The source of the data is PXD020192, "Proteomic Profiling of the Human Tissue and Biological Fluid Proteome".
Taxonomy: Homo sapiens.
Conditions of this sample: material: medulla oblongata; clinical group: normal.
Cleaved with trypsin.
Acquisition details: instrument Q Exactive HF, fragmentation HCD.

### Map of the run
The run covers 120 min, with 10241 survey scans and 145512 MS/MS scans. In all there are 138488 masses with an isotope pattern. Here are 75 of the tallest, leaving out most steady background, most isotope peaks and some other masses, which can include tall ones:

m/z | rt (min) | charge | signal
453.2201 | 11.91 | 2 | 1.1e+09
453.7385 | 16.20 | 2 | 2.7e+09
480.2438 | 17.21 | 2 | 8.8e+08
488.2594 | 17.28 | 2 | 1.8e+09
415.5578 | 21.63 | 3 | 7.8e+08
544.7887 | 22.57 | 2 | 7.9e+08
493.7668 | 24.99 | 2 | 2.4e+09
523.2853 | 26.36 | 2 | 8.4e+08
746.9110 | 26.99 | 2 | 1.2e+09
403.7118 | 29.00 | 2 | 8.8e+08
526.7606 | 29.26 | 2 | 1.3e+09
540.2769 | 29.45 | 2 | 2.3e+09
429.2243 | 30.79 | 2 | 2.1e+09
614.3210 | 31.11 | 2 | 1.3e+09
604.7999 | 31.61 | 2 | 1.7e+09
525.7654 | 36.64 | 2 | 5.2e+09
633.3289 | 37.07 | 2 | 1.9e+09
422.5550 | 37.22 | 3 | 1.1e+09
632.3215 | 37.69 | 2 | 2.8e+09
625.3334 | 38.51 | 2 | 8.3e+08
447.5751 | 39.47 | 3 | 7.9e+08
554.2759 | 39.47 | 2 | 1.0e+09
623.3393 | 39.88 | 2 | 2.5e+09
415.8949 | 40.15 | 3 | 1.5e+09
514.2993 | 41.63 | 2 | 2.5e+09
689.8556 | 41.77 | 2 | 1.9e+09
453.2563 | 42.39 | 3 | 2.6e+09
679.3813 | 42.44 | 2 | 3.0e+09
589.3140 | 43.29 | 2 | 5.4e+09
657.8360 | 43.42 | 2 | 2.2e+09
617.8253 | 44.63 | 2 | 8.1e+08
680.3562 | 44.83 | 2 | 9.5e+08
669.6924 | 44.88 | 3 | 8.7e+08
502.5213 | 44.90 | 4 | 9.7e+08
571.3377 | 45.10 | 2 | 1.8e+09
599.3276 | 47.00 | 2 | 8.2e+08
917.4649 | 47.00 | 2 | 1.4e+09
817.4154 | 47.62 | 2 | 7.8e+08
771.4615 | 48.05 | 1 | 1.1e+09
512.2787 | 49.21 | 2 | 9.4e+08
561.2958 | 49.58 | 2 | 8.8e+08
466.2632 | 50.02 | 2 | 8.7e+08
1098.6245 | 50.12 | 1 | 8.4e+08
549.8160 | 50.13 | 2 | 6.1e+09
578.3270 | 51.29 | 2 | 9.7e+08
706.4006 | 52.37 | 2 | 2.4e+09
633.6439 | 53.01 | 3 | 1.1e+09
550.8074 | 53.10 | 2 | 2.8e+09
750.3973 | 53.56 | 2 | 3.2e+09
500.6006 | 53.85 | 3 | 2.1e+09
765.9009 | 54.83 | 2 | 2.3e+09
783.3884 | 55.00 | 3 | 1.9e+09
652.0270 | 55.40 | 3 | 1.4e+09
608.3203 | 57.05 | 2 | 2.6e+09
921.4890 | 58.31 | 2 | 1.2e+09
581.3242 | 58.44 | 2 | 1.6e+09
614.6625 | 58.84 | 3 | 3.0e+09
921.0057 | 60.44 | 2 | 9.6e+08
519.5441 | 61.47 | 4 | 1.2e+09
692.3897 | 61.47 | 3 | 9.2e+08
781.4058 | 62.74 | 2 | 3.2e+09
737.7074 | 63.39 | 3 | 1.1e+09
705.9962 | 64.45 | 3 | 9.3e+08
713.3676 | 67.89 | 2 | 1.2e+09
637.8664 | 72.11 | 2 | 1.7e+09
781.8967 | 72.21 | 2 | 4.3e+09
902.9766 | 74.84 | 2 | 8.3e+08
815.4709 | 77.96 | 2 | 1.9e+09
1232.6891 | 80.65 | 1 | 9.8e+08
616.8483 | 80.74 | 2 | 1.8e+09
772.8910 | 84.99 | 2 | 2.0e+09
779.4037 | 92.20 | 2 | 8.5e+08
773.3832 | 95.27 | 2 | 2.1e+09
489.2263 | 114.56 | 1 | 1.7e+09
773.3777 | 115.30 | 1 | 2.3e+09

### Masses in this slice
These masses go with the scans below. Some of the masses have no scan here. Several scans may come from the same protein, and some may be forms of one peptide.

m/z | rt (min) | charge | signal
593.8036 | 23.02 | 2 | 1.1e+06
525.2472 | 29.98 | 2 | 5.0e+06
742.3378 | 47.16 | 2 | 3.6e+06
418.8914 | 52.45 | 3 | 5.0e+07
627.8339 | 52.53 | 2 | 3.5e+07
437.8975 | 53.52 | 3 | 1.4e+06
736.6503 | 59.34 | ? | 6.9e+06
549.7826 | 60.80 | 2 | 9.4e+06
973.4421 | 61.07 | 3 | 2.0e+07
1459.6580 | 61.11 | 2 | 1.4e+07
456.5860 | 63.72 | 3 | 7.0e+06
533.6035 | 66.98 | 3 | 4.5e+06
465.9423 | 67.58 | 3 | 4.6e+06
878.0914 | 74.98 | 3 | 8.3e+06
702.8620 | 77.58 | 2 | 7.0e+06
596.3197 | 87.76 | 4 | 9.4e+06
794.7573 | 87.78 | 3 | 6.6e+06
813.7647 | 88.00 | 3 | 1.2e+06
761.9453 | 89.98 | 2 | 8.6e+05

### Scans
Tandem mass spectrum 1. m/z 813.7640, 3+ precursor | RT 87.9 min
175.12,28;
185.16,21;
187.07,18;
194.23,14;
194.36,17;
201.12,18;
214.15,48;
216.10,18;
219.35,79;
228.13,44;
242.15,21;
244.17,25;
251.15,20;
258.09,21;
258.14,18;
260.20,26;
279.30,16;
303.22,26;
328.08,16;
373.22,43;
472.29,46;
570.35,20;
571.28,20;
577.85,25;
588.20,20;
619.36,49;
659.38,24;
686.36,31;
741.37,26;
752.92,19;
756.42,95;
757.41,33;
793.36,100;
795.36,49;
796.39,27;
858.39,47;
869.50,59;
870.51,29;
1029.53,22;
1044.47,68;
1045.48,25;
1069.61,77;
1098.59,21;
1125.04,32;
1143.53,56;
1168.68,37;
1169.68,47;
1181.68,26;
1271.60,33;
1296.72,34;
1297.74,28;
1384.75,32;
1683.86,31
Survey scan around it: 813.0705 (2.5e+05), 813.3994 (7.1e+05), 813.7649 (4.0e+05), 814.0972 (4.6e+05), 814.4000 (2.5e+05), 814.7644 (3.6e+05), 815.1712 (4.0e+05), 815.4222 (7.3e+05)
Identified fragments: 175.12 = y1 +R; 373.22 = y3 +PT; 472.29 = y4 +V; 619.36 = y5 +F; 756.42 = y6 +H; 869.50 = y7 +L; 1069.61 = y9 +SL; 1168.68 = y10 +V; 1296.72 = y11 +Q; 571.28 = b4; 858.39 = b7 +EGT; 1044.47 = b8 +W; 1143.53 = b9 +V; 1271.60 = b10 +Q; 1683.86 = b14; 228.13 = y4-NH3²⁺; 187.07 = internal EG; 201.12 = internal SL; 251.15 = internal LH; 1169.68 = y10 iso1
ID: [Carbamidomethyl]-LREDEGTWVQVSLLHFVPTR, 60%
From: Myelin-associated glycoprotein (MAG, P20916), if the peptide is right

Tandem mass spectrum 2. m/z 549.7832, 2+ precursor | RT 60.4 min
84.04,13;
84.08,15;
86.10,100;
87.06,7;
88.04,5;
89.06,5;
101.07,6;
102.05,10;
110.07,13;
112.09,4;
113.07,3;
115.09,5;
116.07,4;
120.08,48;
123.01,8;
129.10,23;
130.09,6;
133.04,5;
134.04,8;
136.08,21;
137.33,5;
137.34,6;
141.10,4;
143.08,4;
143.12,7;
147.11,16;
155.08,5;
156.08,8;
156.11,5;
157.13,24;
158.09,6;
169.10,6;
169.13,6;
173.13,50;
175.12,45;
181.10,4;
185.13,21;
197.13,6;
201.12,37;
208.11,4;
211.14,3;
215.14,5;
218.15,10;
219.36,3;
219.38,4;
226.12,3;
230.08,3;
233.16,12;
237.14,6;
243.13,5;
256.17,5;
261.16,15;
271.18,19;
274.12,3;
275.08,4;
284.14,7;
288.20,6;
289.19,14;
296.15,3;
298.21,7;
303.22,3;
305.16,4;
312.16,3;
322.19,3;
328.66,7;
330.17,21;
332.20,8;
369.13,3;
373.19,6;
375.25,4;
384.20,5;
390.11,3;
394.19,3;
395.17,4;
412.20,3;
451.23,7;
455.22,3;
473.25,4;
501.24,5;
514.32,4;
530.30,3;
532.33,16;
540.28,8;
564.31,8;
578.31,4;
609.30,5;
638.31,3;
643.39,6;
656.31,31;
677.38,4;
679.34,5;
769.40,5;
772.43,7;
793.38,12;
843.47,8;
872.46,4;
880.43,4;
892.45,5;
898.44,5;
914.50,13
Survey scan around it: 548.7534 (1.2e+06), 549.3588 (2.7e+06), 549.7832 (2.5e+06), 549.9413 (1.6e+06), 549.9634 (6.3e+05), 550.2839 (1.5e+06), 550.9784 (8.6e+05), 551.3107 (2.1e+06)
Identified fragments: 156.08 = y1 +H; 284.14 = y3 +GA; 412.20 = y4 +Q; 656.31 = y6 +PF; 328.66 = y6²⁺; 769.40 = y7 +L; 898.44 = y8 +E; 201.12 = b2 +SL; 330.17 = b3 +E; 395.17 = y4-NH3; 880.43 = y8-H2O; 312.16 = b3-H2O; 173.13 = a2; 373.19 = internal PFQ; 84.04 = imm. E-H2O; 86.10 = imm. L/I; 101.07 = imm. Q; 102.05 = imm. E; 110.07 = imm. H; 120.08 = imm. F
ID: SLELPFQGAH, 99%
From: Myelin-associated glycoprotein (MAG, P20916)

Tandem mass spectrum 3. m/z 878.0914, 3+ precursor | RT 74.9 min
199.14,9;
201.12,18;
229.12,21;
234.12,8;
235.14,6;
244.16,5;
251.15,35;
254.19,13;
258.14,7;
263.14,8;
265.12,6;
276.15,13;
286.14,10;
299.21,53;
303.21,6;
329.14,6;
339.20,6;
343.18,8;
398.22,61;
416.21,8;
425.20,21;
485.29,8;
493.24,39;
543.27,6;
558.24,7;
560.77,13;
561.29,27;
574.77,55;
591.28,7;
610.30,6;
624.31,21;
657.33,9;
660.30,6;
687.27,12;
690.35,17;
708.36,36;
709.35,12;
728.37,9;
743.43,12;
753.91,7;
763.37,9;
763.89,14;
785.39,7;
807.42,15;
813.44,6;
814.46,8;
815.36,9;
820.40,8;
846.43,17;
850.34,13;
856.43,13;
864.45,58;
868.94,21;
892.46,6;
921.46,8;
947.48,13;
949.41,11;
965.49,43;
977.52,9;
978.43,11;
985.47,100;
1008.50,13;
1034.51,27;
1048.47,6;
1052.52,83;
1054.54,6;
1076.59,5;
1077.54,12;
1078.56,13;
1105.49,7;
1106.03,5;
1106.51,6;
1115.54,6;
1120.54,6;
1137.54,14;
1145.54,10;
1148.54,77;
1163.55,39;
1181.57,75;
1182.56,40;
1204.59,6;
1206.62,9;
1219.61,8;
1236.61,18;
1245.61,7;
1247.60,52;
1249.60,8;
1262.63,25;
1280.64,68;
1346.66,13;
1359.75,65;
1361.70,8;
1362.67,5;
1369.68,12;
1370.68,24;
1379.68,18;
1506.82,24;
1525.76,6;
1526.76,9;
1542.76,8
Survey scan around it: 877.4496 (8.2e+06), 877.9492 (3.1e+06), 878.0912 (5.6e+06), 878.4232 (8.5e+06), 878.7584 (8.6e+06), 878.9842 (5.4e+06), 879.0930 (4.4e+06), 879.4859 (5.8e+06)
Identified fragments: no assignments
ID: no confident match

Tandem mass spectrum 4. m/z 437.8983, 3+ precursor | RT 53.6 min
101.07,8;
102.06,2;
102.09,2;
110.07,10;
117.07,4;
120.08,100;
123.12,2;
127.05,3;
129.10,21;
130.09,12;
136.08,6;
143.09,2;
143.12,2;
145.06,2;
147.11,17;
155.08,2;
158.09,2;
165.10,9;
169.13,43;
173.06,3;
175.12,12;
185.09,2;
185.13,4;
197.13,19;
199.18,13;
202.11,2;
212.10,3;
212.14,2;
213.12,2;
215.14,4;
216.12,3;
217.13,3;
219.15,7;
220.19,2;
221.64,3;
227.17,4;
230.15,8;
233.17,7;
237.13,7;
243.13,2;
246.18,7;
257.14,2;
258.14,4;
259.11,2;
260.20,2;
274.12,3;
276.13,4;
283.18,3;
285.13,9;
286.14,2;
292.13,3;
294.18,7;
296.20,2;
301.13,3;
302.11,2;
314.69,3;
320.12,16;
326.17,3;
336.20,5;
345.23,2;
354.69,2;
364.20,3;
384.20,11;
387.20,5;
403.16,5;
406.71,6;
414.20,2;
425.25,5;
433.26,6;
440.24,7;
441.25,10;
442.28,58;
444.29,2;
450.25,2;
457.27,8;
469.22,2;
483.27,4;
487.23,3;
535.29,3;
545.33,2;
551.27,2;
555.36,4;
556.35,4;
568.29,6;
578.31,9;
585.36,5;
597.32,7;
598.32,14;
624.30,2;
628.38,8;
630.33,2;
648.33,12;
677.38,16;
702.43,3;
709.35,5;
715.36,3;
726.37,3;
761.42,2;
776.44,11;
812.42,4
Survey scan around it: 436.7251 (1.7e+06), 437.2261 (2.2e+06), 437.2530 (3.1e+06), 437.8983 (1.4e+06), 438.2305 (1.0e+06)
Identified fragments: 175.12 = y1 +R; 440.24 = y4 +GAH; 568.29 = y5 +Q; 715.36 = y6 +F; 812.42 = y7 +P; 406.71 = y7²⁺; 145.06 = b1 +[Carbamidomethyl]-S; 258.14 = b2 +L; 597.32 = b5 +ELP; 158.09 = y1-NH3; 551.27 = y5-NH3; 276.13 = y5-NH3²⁺; 726.37 = b6-H2O; 117.07 = a1; 230.15 = a2; 101.07 = imm. Q; 102.06 = imm. E; 110.07 = imm. H; 120.08 = imm. F
ID: [Carbamidomethyl]-SLELPFQGAHR, 70%
From: Myelin-associated glycoprotein (MAG, P20916), if the peptide is right

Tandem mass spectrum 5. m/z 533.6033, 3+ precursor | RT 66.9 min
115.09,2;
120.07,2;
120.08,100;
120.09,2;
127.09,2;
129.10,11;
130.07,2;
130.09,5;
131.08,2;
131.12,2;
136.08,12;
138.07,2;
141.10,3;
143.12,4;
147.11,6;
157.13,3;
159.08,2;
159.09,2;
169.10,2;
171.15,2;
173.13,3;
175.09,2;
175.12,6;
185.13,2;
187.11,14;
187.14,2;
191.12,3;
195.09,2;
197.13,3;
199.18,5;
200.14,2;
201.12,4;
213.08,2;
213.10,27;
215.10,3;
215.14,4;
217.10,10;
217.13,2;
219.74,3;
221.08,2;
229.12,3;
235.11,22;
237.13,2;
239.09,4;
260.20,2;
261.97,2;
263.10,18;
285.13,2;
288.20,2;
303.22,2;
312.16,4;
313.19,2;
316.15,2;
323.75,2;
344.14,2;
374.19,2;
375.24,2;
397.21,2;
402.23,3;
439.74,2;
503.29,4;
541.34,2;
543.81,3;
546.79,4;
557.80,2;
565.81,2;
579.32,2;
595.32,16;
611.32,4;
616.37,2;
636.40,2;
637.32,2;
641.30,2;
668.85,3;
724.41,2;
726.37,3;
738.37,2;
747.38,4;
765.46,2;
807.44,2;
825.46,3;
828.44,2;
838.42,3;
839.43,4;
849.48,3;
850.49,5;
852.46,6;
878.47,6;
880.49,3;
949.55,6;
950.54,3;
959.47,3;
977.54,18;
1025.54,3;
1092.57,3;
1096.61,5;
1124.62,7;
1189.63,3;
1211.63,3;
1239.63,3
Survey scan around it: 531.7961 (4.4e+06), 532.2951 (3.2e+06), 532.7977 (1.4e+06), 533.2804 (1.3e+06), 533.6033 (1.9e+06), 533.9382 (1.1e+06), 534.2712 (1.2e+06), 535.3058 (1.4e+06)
Identified fragments: 213.10 = y2 +HG; 312.16 = y3 +V; 579.32 = y6 +PAV; 977.54 = y9 +ELR; 1092.57 = y10 +D; 546.79 = y10²⁺; 1189.63 = y11 +P; 595.32 = y11²⁺; 668.85 = y12²⁺ +F; 726.37 = y13²⁺ +D; 263.10 = b2 +FD; 195.09 = y2-H2O; 235.11 = a2; 141.10 = internal PA-CO; 169.10 = internal PA; 237.13 = internal VH; 611.32 = internal PDELR; 120.08 = imm. F
ID: FDFPDELRPAVVHG, 99%
From: Myelin-associated glycoprotein (MAG, P20916)

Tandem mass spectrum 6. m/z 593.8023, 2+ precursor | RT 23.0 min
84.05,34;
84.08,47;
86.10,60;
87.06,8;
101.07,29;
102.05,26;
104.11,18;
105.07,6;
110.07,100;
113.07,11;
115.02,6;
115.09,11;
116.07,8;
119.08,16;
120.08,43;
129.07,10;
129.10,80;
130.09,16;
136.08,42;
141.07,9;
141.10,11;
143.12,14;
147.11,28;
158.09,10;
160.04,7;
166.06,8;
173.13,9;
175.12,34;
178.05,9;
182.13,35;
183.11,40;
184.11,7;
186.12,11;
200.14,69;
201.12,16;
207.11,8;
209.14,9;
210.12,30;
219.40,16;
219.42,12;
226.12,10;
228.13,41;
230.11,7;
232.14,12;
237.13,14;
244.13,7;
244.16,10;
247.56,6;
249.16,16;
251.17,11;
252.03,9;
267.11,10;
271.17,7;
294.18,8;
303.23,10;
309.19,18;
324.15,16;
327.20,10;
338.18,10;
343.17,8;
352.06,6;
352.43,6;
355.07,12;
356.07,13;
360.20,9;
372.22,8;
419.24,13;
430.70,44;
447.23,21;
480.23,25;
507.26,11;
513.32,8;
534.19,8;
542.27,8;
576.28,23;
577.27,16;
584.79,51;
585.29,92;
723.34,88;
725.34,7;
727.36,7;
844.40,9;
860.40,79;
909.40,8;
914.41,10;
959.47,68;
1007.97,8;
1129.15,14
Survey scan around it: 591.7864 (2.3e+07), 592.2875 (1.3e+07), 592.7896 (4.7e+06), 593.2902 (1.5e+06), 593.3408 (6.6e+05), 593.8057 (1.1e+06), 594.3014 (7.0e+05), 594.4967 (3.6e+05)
Identified fragments: 175.12 = y1 +R; 232.14 = y2 +G; 360.20 = y3 +Q; 507.26 = y4 +F; 723.34 = y6 +ES; 860.40 = y7 +H; 430.70 = y7²⁺; 959.47 = y8 +V; 480.23 = y8²⁺; 228.13 = b2 +QV; 327.20 = b3 +V; 158.09 = y1-NH3; 343.17 = y3-NH3; 577.27 = y5-NH3; 210.12 = b2-H2O; 309.19 = b3-H2O; 447.23 = b4-NH3; 576.28 = b5-NH3; 101.07 = a1; 200.14 = a2; 584.79 = prec-H2O²⁺; 585.29 = prec-NH3²⁺; 209.14 = internal VH-CO; 237.13 = internal VH; 267.11 = internal HE; 84.05 = imm. E-H2O; 102.05 = imm. E; 110.07 = imm. H; 120.08 = imm. F
ID: QVVHESFQGR, 99%
From: Myelin-associated glycoprotein (MAG, P20916)

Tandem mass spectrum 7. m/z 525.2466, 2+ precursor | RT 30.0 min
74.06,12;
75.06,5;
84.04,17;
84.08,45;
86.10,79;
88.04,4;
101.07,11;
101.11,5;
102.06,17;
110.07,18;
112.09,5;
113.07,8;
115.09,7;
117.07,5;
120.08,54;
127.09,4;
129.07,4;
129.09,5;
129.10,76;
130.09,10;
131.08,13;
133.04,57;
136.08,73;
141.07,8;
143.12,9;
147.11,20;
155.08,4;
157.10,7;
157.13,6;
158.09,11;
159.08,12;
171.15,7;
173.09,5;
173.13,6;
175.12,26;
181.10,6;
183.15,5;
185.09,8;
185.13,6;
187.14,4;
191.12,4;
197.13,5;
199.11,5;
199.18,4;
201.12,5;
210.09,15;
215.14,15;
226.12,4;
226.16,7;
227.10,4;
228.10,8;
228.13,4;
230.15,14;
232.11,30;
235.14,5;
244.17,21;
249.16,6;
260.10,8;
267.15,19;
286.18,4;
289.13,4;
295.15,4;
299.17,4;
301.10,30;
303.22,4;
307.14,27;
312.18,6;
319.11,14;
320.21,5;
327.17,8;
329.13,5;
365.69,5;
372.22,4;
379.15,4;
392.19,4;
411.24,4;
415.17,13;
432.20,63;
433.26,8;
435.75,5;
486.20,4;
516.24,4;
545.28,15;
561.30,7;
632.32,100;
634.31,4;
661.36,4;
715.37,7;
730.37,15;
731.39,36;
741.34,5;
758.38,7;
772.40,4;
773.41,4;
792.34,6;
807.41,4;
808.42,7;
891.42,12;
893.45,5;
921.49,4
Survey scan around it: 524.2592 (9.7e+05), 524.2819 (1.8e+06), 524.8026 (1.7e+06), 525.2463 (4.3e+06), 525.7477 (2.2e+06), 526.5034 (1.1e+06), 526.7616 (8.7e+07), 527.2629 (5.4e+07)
Identified fragments: 175.12 = y1 +R; 432.20 = y3 +PC[Carbamidomethyl]; 545.28 = y4 +I; 632.32 = y5 +S; 731.39 = y6 +V; 891.42 = y7 +C[Carbamidomethyl]; 159.08 = b2 +GT; 319.11 = b3 +C[Carbamidomethyl]; 158.09 = y1-NH3; 415.17 = y3-NH3; 141.07 = b2-H2O; 301.10 = b3-H2O; 131.08 = a2; 516.24 = prec-H2O²⁺; 74.06 = imm. T; 86.10 = imm. L/I; 112.09 = imm. R-NH3; 133.04 = imm. C(cam)
ID: GTC[Carbamidomethyl]VSIPC[Carbamidomethyl]R, 99%
From: Myelin-associated glycoprotein (MAG, P20916)

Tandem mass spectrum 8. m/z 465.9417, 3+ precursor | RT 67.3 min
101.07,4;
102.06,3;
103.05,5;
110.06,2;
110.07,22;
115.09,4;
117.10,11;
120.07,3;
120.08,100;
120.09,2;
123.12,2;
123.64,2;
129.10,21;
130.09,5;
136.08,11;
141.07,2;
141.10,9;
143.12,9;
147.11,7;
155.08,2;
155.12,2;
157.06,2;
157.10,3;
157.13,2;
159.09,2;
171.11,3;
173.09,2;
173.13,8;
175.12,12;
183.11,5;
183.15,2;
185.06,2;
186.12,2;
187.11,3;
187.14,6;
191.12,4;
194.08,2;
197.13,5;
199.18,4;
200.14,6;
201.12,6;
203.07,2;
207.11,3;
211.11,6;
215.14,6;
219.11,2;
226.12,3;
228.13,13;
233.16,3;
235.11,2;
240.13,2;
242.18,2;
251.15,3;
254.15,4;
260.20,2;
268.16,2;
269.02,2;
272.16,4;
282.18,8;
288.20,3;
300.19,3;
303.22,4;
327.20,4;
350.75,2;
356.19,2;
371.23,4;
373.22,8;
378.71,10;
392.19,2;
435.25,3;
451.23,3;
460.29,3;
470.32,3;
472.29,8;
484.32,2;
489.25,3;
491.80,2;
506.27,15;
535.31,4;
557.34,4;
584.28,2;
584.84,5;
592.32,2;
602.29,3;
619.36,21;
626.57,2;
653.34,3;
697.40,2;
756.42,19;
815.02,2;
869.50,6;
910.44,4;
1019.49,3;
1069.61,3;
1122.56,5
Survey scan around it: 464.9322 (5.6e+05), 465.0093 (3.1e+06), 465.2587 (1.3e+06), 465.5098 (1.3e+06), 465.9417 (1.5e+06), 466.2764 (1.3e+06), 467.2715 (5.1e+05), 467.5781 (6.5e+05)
Identified fragments: 175.12 = y1 +R; 373.22 = y3 +PT; 472.29 = y4 +V; 619.36 = y5 +F; 756.42 = y6 +H; 378.71 = y6²⁺; 869.50 = y7 +L; 435.25 = y7²⁺; 491.80 = y8²⁺ +L; 1069.61 = y9 +S; 535.31 = y9²⁺; 584.84 = y10²⁺ +V; 228.13 = b2 +VQ; 327.20 = b3 +V; 356.19 = y3-NH3; 211.11 = b2-NH3; 200.14 = a2; 173.13 = internal SL-CO; 183.11 = internal SL-H2O; 187.11 = internal VS; 197.13 = internal VP; 201.12 = internal SL; 251.15 = internal LH; 282.18 = internal VSL-H2O; 300.19 = internal VSL; 101.07 = imm. Q; 110.07 = imm. H; 120.08 = imm. F
ID: VQVSLLHFVPTR, 99%
From: Myelin-associated glycoprotein (MAG, P20916)

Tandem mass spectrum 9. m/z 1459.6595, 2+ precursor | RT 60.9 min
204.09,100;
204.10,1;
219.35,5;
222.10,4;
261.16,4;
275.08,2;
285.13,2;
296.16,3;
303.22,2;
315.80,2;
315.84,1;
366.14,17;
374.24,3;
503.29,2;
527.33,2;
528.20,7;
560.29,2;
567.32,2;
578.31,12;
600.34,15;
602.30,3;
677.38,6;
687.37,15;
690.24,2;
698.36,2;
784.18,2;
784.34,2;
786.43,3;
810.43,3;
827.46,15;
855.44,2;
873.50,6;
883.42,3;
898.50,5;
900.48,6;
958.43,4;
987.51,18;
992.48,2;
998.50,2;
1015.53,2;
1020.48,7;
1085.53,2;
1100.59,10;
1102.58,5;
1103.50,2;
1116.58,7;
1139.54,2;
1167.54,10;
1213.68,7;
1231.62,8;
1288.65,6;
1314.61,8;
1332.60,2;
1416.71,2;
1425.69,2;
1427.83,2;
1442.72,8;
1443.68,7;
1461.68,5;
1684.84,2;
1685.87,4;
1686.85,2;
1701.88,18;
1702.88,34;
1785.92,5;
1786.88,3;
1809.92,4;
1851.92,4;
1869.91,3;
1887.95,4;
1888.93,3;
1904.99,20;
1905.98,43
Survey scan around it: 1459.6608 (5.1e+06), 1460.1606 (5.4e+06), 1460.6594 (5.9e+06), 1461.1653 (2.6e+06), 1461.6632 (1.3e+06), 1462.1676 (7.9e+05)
Identified fragments: 261.16 = y3 +GGK; 374.24 = y4 +L; 503.29 = y5 +E; 600.34 = y6 +P; 687.37 = y7 +S; 786.43 = y8 +V; 900.48 = y9 +N; 987.51 = y10 +S; 1100.59 = y11 +L; 1213.68 = y12 +L; 1427.83 = y14 +TL; 275.08 = b2 +NC[Carbamidomethyl]; 602.30 = b5 +TLL; 1015.53 = b9; 698.36 = b6-NH3; 998.50 = b9-NH3; 1085.53 = b10-NH3; 204.09 = HexNAc; 366.14 = HexHexNAc; 528.20 = Hex2HexNAc; 1701.88 = Y0; 1904.99 = Y1; 1702.88 = Y0 iso1
ID: NC[Carbamidomethyl]TLLLSNVSPELGGK with an N-glycan of composition HexNAc2Hex5 (+1216.423 Da); the site is not settled, 90%
From: Myelin-associated glycoprotein (MAG, P20916)

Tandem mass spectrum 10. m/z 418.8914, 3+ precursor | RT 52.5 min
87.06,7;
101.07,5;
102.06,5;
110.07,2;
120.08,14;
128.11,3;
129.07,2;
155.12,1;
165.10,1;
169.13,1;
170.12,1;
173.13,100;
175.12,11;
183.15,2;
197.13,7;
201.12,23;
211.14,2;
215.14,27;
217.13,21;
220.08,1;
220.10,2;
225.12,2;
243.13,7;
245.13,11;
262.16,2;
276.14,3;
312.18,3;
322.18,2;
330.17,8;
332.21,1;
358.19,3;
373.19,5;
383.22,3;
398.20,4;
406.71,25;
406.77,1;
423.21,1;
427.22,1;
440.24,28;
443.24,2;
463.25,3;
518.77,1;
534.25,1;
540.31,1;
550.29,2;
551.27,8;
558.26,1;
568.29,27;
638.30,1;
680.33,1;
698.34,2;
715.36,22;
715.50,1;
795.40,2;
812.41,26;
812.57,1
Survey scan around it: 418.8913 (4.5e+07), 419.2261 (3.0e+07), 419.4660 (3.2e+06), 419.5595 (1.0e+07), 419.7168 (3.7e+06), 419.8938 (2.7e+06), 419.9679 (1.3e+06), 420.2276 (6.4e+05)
Against scan 2, the neutral mass is about 156.10 Da heavier. The peaks in common include scan 2's b2 and b3. Shifted by that mass, divided by the ion's charge: that scan's y1 to 312.18 (y2 here), y3 to 440.24 (y4 here), y4 to 568.29 (y5 here), y6 to 812.41 (y7 here), y6²⁺ to 406.71 (y7²⁺ here).
Identified fragments: 175.12 = y1 +R; 312.18 = y2 +H; 383.22 = y3 +A; 440.24 = y4 +G; 568.29 = y5 +Q; 715.36 = y6 +F; 358.19 = y6²⁺; 812.41 = y7 +P; 406.71 = y7²⁺; 463.25 = y8²⁺ +L; 201.12 = b2 +SL; 330.17 = b3 +E; 443.24 = b4 +L; 540.31 = b5 +P; 423.21 = y4-NH3; 551.27 = y5-NH3; 276.14 = y5-NH3²⁺; 795.40 = y7-NH3; 398.20 = y7-NH3²⁺; 518.77 = y9-H2O²⁺; 173.13 = a2; 129.07 = internal GA; 183.15 = internal LP-CO; 211.14 = internal LP; 215.14 = internal LE-CO; 217.13 = internal PF-CO; 225.12 = internal LE-H2O; 243.13 = internal LE; 245.13 = internal PF; 373.19 = internal PFQ; 101.07 = imm. Q; 102.06 = imm. E; 110.07 = imm. H; 120.08 = imm. F
ID: SLELPFQGAHR, 99%
From: Myelin-associated glycoprotein (MAG, P20916)

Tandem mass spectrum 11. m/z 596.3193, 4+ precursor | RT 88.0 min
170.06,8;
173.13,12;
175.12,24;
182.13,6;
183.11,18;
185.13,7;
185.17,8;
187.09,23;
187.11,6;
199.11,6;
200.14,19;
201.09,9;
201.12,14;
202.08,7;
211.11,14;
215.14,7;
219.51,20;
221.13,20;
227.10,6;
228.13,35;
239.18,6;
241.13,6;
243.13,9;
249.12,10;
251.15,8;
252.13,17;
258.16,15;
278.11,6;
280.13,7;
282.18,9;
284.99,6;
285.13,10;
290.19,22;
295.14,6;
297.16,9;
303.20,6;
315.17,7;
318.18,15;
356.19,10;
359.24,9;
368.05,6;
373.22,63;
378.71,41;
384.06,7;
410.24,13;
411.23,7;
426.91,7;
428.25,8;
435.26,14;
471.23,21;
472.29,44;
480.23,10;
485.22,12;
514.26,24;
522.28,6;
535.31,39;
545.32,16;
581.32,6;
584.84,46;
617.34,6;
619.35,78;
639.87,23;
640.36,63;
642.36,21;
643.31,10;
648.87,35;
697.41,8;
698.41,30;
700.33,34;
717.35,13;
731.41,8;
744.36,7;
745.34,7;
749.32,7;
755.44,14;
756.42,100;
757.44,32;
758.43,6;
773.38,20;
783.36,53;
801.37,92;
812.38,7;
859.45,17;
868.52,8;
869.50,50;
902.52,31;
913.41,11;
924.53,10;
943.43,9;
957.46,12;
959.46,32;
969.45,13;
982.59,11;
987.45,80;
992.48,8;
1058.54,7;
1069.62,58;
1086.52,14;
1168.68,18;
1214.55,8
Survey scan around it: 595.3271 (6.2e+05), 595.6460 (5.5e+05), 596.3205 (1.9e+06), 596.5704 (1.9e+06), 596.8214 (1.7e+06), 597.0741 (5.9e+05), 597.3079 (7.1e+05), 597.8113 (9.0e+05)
Relative to scan 8, the neutral mass is about 986.44 Da heavier. The peaks in common include scan 8's y5, y6, y6²⁺, y7, y7²⁺, y9, y9²⁺ and y10²⁺.
Identified fragments: 175.12 = y1 +R; 373.22 = y3 +PT; 472.29 = y4 +V; 619.35 = y5 +F; 756.42 = y6 +H; 378.71 = y6²⁺; 869.50 = y7 +L; 435.26 = y7²⁺; 982.59 = y8 +L; 1069.62 = y9 +S; 535.31 = y9²⁺; 1168.68 = y10 +V; 584.84 = y10²⁺; 648.87 = y11²⁺ +Q; 698.41 = y12²⁺ +V; 514.26 = b4; 700.33 = b6 +EG; 801.37 = b7 +T; 987.45 = b8 +W; 1086.52 = b9 +V; 258.16 = y2-H2O; 356.19 = y3-NH3; 228.13 = y4-NH3²⁺; 639.87 = y11-H2O²⁺; 640.36 = y11-NH3²⁺; 249.12 = b4-NH3²⁺; 783.36 = b7-H2O; 969.45 = b8-H2O; 485.22 = b8-H2O²⁺; 773.38 = a7; 959.46 = a8; 173.13 = internal SL-CO; 183.11 = internal SL-H2O; 187.11 = internal VS; 199.11 = internal PT; 201.12 = internal SL; 251.15 = internal LH; 285.13 = internal HF; 297.16 = internal QVS-H2O; 315.17 = internal QVS; 428.25 = internal QVSL
ID: LREDEGTWVQVSLLHFVPTR, 99%
From: Myelin-associated glycoprotein (MAG, P20916)

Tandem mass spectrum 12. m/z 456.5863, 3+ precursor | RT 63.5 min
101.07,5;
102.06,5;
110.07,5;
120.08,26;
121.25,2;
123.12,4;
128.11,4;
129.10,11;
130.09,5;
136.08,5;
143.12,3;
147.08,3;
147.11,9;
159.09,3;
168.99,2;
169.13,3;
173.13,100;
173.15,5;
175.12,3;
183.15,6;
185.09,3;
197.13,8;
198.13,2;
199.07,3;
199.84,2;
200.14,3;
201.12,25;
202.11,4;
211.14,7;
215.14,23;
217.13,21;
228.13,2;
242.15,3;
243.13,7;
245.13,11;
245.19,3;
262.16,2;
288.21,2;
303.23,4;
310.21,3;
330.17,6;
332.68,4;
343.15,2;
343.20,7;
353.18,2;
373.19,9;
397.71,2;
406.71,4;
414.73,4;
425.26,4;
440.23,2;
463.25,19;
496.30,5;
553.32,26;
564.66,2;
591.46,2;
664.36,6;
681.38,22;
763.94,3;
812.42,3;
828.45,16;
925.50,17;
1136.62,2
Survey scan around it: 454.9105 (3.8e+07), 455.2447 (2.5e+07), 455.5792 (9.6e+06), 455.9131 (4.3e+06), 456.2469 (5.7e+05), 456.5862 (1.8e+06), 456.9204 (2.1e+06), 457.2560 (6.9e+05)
Against scan 10, this peptide measures about 113.08 Da heavier. The peaks in common include that scan's b2 and b3. Shifted by that mass: scan 10's y1 to 288.21 (y2 here), y2 to 425.26 (y3 here), y3 to 496.30 (y4 here), y4 to 553.32 (y5 here), y5 to 681.38 (y6 here).
Identified fragments: 288.21 = y2 +RL; 425.26 = y3 +H; 496.30 = y4 +A; 553.32 = y5 +G; 681.38 = y6 +Q; 828.45 = y7 +F; 414.73 = y7²⁺; 925.50 = y8 +P; 463.25 = y8²⁺; 201.12 = b2 +SL; 330.17 = b3 +E; 332.68 = y6-NH3²⁺; 173.13 = a2; 183.15 = internal LP-CO; 211.14 = internal LP; 215.14 = internal LE-CO; 217.13 = internal PF-CO; 243.13 = internal LE; 245.13 = internal PF; 373.19 = internal PFQ; 101.07 = imm. Q; 102.06 = imm. E; 110.07 = imm. H; 120.08 = imm. F
ID: SLELPFQGAHRL, 99%
From: Myelin-associated glycoprotein (MAG, P20916)

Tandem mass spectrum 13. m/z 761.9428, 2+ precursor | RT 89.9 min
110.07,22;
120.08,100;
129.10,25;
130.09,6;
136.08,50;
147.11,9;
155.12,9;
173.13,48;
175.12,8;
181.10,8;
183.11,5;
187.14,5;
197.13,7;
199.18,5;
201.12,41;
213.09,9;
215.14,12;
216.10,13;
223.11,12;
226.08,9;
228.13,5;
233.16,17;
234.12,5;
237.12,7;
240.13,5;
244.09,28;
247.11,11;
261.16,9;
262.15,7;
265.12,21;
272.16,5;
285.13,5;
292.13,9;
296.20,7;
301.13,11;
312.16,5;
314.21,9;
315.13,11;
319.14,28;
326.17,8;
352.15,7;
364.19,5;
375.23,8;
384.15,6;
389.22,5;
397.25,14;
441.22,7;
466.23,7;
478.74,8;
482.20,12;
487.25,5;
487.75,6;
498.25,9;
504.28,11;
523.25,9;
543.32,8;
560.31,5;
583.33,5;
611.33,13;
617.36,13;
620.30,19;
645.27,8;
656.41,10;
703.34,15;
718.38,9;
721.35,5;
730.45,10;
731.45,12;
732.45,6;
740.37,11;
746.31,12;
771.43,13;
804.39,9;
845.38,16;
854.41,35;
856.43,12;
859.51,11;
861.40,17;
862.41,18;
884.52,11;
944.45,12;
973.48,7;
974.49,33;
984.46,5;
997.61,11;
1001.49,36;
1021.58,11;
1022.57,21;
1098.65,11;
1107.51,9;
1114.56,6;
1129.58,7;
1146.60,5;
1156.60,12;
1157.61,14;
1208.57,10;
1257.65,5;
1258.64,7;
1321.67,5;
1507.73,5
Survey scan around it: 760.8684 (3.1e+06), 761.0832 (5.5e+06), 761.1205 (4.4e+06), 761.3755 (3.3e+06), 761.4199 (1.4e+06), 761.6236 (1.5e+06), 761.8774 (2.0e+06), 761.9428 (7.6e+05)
Identified fragments: 175.12 = y1 +R; 543.32 = y5; 656.41 = y6 +L; 771.43 = y7 +D; 884.52 = y8 +I; 997.61 = y9 +L; 1098.65 = y10 +T; 197.13 = b2 +VP; 312.16 = b3 +D
ID: VPDLTLIDLPGITR, 90%
From: Interferon-induced GTP-binding protein Mx1 (MX1, P20591) (or a close relative)

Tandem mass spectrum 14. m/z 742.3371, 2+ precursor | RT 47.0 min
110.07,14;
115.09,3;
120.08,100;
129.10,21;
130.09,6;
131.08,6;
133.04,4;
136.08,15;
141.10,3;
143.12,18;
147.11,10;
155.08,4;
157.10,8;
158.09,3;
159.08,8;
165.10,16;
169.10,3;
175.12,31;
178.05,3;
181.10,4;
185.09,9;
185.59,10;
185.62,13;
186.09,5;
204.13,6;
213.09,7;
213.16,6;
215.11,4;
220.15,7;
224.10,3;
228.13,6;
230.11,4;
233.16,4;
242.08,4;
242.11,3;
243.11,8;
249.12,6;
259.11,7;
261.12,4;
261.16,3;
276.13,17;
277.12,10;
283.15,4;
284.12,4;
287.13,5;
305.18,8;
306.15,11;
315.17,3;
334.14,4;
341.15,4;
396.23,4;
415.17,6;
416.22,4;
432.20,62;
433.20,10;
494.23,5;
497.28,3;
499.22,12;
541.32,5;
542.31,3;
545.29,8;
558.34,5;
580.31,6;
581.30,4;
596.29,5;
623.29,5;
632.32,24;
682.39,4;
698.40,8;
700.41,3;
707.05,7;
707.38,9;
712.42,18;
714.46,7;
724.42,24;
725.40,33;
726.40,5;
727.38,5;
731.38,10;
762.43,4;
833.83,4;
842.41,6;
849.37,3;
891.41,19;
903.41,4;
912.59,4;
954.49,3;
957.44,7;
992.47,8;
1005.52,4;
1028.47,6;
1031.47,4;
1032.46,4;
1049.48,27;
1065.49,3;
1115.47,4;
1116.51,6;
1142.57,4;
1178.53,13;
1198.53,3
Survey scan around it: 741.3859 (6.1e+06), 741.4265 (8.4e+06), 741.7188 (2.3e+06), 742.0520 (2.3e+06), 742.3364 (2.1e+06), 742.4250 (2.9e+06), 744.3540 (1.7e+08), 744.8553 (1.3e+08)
Relative to scan 7, this peptide measures about 434.18 Da heavier. The peaks in common include that scan's y1, y3, y4, y5, y6 and y7.
Identified fragments: 175.12 = y1 +R; 432.20 = y3 +PC[Carbamidomethyl]; 545.29 = y4 +I; 632.32 = y5 +S; 731.38 = y6 +V; 891.41 = y7 +C[Carbamidomethyl]; 992.47 = y8 +T; 1049.48 = y9 +G; 1178.53 = y10 +E; 159.08 = b2 +SA; 306.15 = b3 +F; 158.09 = y1-NH3; 415.17 = y3-NH3; 1031.47 = y9-H2O; 1032.46 = y9-NH3; 131.08 = a2; 334.14 = internal FEG; 120.08 = imm. F; 133.04 = imm. C(cam)
ID: SAFEGTC[Carbamidomethyl]VSIPC[Carbamidomethyl]R, 99%
From: Myelin-associated glycoprotein (MAG, P20916)

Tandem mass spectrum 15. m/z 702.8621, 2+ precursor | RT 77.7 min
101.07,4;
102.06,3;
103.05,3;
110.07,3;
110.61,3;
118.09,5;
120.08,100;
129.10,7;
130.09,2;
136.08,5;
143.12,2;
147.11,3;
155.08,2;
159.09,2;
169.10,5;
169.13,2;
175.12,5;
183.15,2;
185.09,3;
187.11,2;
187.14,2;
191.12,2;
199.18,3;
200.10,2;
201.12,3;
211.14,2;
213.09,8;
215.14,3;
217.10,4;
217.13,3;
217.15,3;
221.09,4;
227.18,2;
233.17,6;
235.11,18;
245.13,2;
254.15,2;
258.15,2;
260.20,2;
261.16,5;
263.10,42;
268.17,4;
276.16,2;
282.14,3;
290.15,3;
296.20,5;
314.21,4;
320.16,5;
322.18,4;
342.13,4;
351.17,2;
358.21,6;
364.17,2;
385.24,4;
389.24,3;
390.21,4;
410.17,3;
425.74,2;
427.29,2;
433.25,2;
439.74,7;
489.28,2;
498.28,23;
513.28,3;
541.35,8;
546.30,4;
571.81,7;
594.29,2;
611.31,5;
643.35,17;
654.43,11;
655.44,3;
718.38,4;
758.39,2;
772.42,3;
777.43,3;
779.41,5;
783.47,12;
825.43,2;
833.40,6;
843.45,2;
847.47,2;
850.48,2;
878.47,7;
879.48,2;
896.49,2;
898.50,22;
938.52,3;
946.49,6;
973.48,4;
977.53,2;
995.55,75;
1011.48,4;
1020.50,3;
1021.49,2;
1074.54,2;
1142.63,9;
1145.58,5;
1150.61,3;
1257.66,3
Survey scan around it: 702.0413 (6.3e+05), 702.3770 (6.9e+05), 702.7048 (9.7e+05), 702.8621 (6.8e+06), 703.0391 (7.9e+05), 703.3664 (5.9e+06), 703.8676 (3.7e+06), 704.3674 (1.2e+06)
Relative to scan 5, the neutral mass is about 194.08 Da lighter. The peaks in common include that scan's b2. Moved by the same mass: scan 5's y3 to 118.09 (y1 here), y6 to 385.24 (y4 here), y9 to 783.47 (y7 here), y10 to 898.50 (y8 here), y11 to 995.55 (y9 here).
Identified fragments: 118.09 = y1 +V; 217.15 = y2 +V; 385.24 = y4 +PA; 541.35 = y5 +R; 654.43 = y6 +L; 783.47 = y7 +E; 898.50 = y8 +D; 995.55 = y9 +P; 498.28 = y9²⁺; 1142.63 = y10 +F; 571.81 = y10²⁺; 1257.66 = y11 +D; 263.10 = b2 +FD; 410.17 = b3 +F; 977.53 = y9-H2O; 489.28 = y9-H2O²⁺; 235.11 = a2; 169.10 = internal PA; 185.09 = internal PD-CO; 213.09 = internal PD; 217.13 = internal FP-CO; 245.13 = internal FP; 268.17 = internal PAV; 342.13 = internal PDE; 611.31 = internal PDELR; 102.06 = imm. E; 120.08 = imm. F
ID: FDFPDELRPAVV, 99%
From: Myelin-associated glycoprotein (MAG, P20916)

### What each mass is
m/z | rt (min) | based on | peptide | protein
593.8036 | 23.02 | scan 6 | QVVHESFQGR | MAG
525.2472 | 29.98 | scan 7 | GTC[Carbamidomethyl]VSIPC[Carbamidomethyl]R | MAG
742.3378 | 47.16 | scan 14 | SAFEGTC[Carbamidomethyl]VSIPC[Carbamidomethyl]R | MAG
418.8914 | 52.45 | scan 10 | SLELPFQGAHR | MAG
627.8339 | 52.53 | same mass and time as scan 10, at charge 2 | SLELPFQGAHR | MAG
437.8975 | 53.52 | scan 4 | [Carbamidomethyl]-SLELPFQGAHR (uncertain) | MAG, if the peptide is right
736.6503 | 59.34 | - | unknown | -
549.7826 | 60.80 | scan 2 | SLELPFQGAH | MAG
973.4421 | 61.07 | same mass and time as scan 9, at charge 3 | NC[Carbamidomethyl]TLLLSNVSPELGGK with an N-glycan of composition HexNAc2Hex5 (+1216.423 Da); the site is not settled | MAG
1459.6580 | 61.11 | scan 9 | NC[Carbamidomethyl]TLLLSNVSPELGGK with an N-glycan of composition HexNAc2Hex5 (+1216.423 Da); the site is not settled | MAG
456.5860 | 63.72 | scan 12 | SLELPFQGAHRL | MAG
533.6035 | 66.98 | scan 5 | FDFPDELRPAVVHG | MAG
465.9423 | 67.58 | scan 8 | VQVSLLHFVPTR | MAG
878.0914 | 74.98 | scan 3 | unknown | -
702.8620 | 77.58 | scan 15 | FDFPDELRPAVV | MAG
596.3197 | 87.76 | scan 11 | LREDEGTWVQVSLLHFVPTR | MAG
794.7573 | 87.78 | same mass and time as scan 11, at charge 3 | LREDEGTWVQVSLLHFVPTR | MAG
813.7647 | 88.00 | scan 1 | [Carbamidomethyl]-LREDEGTWVQVSLLHFVPTR (uncertain) | MAG, if the peptide is right
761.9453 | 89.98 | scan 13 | VPDLTLIDLPGITR | MX1 (or a close relative)

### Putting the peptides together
- Scans 2, 5, 6, 7, 8, 9, 10, 11, 12, 14 and 15: 11 peptides of Myelin-associated glycoprotein (MAG, P20916). These scans cover residues 31-57, 79-88, 99-114, 189-208 and 498-509 of its 626 residues. Scans 1 and 4 may belong here too.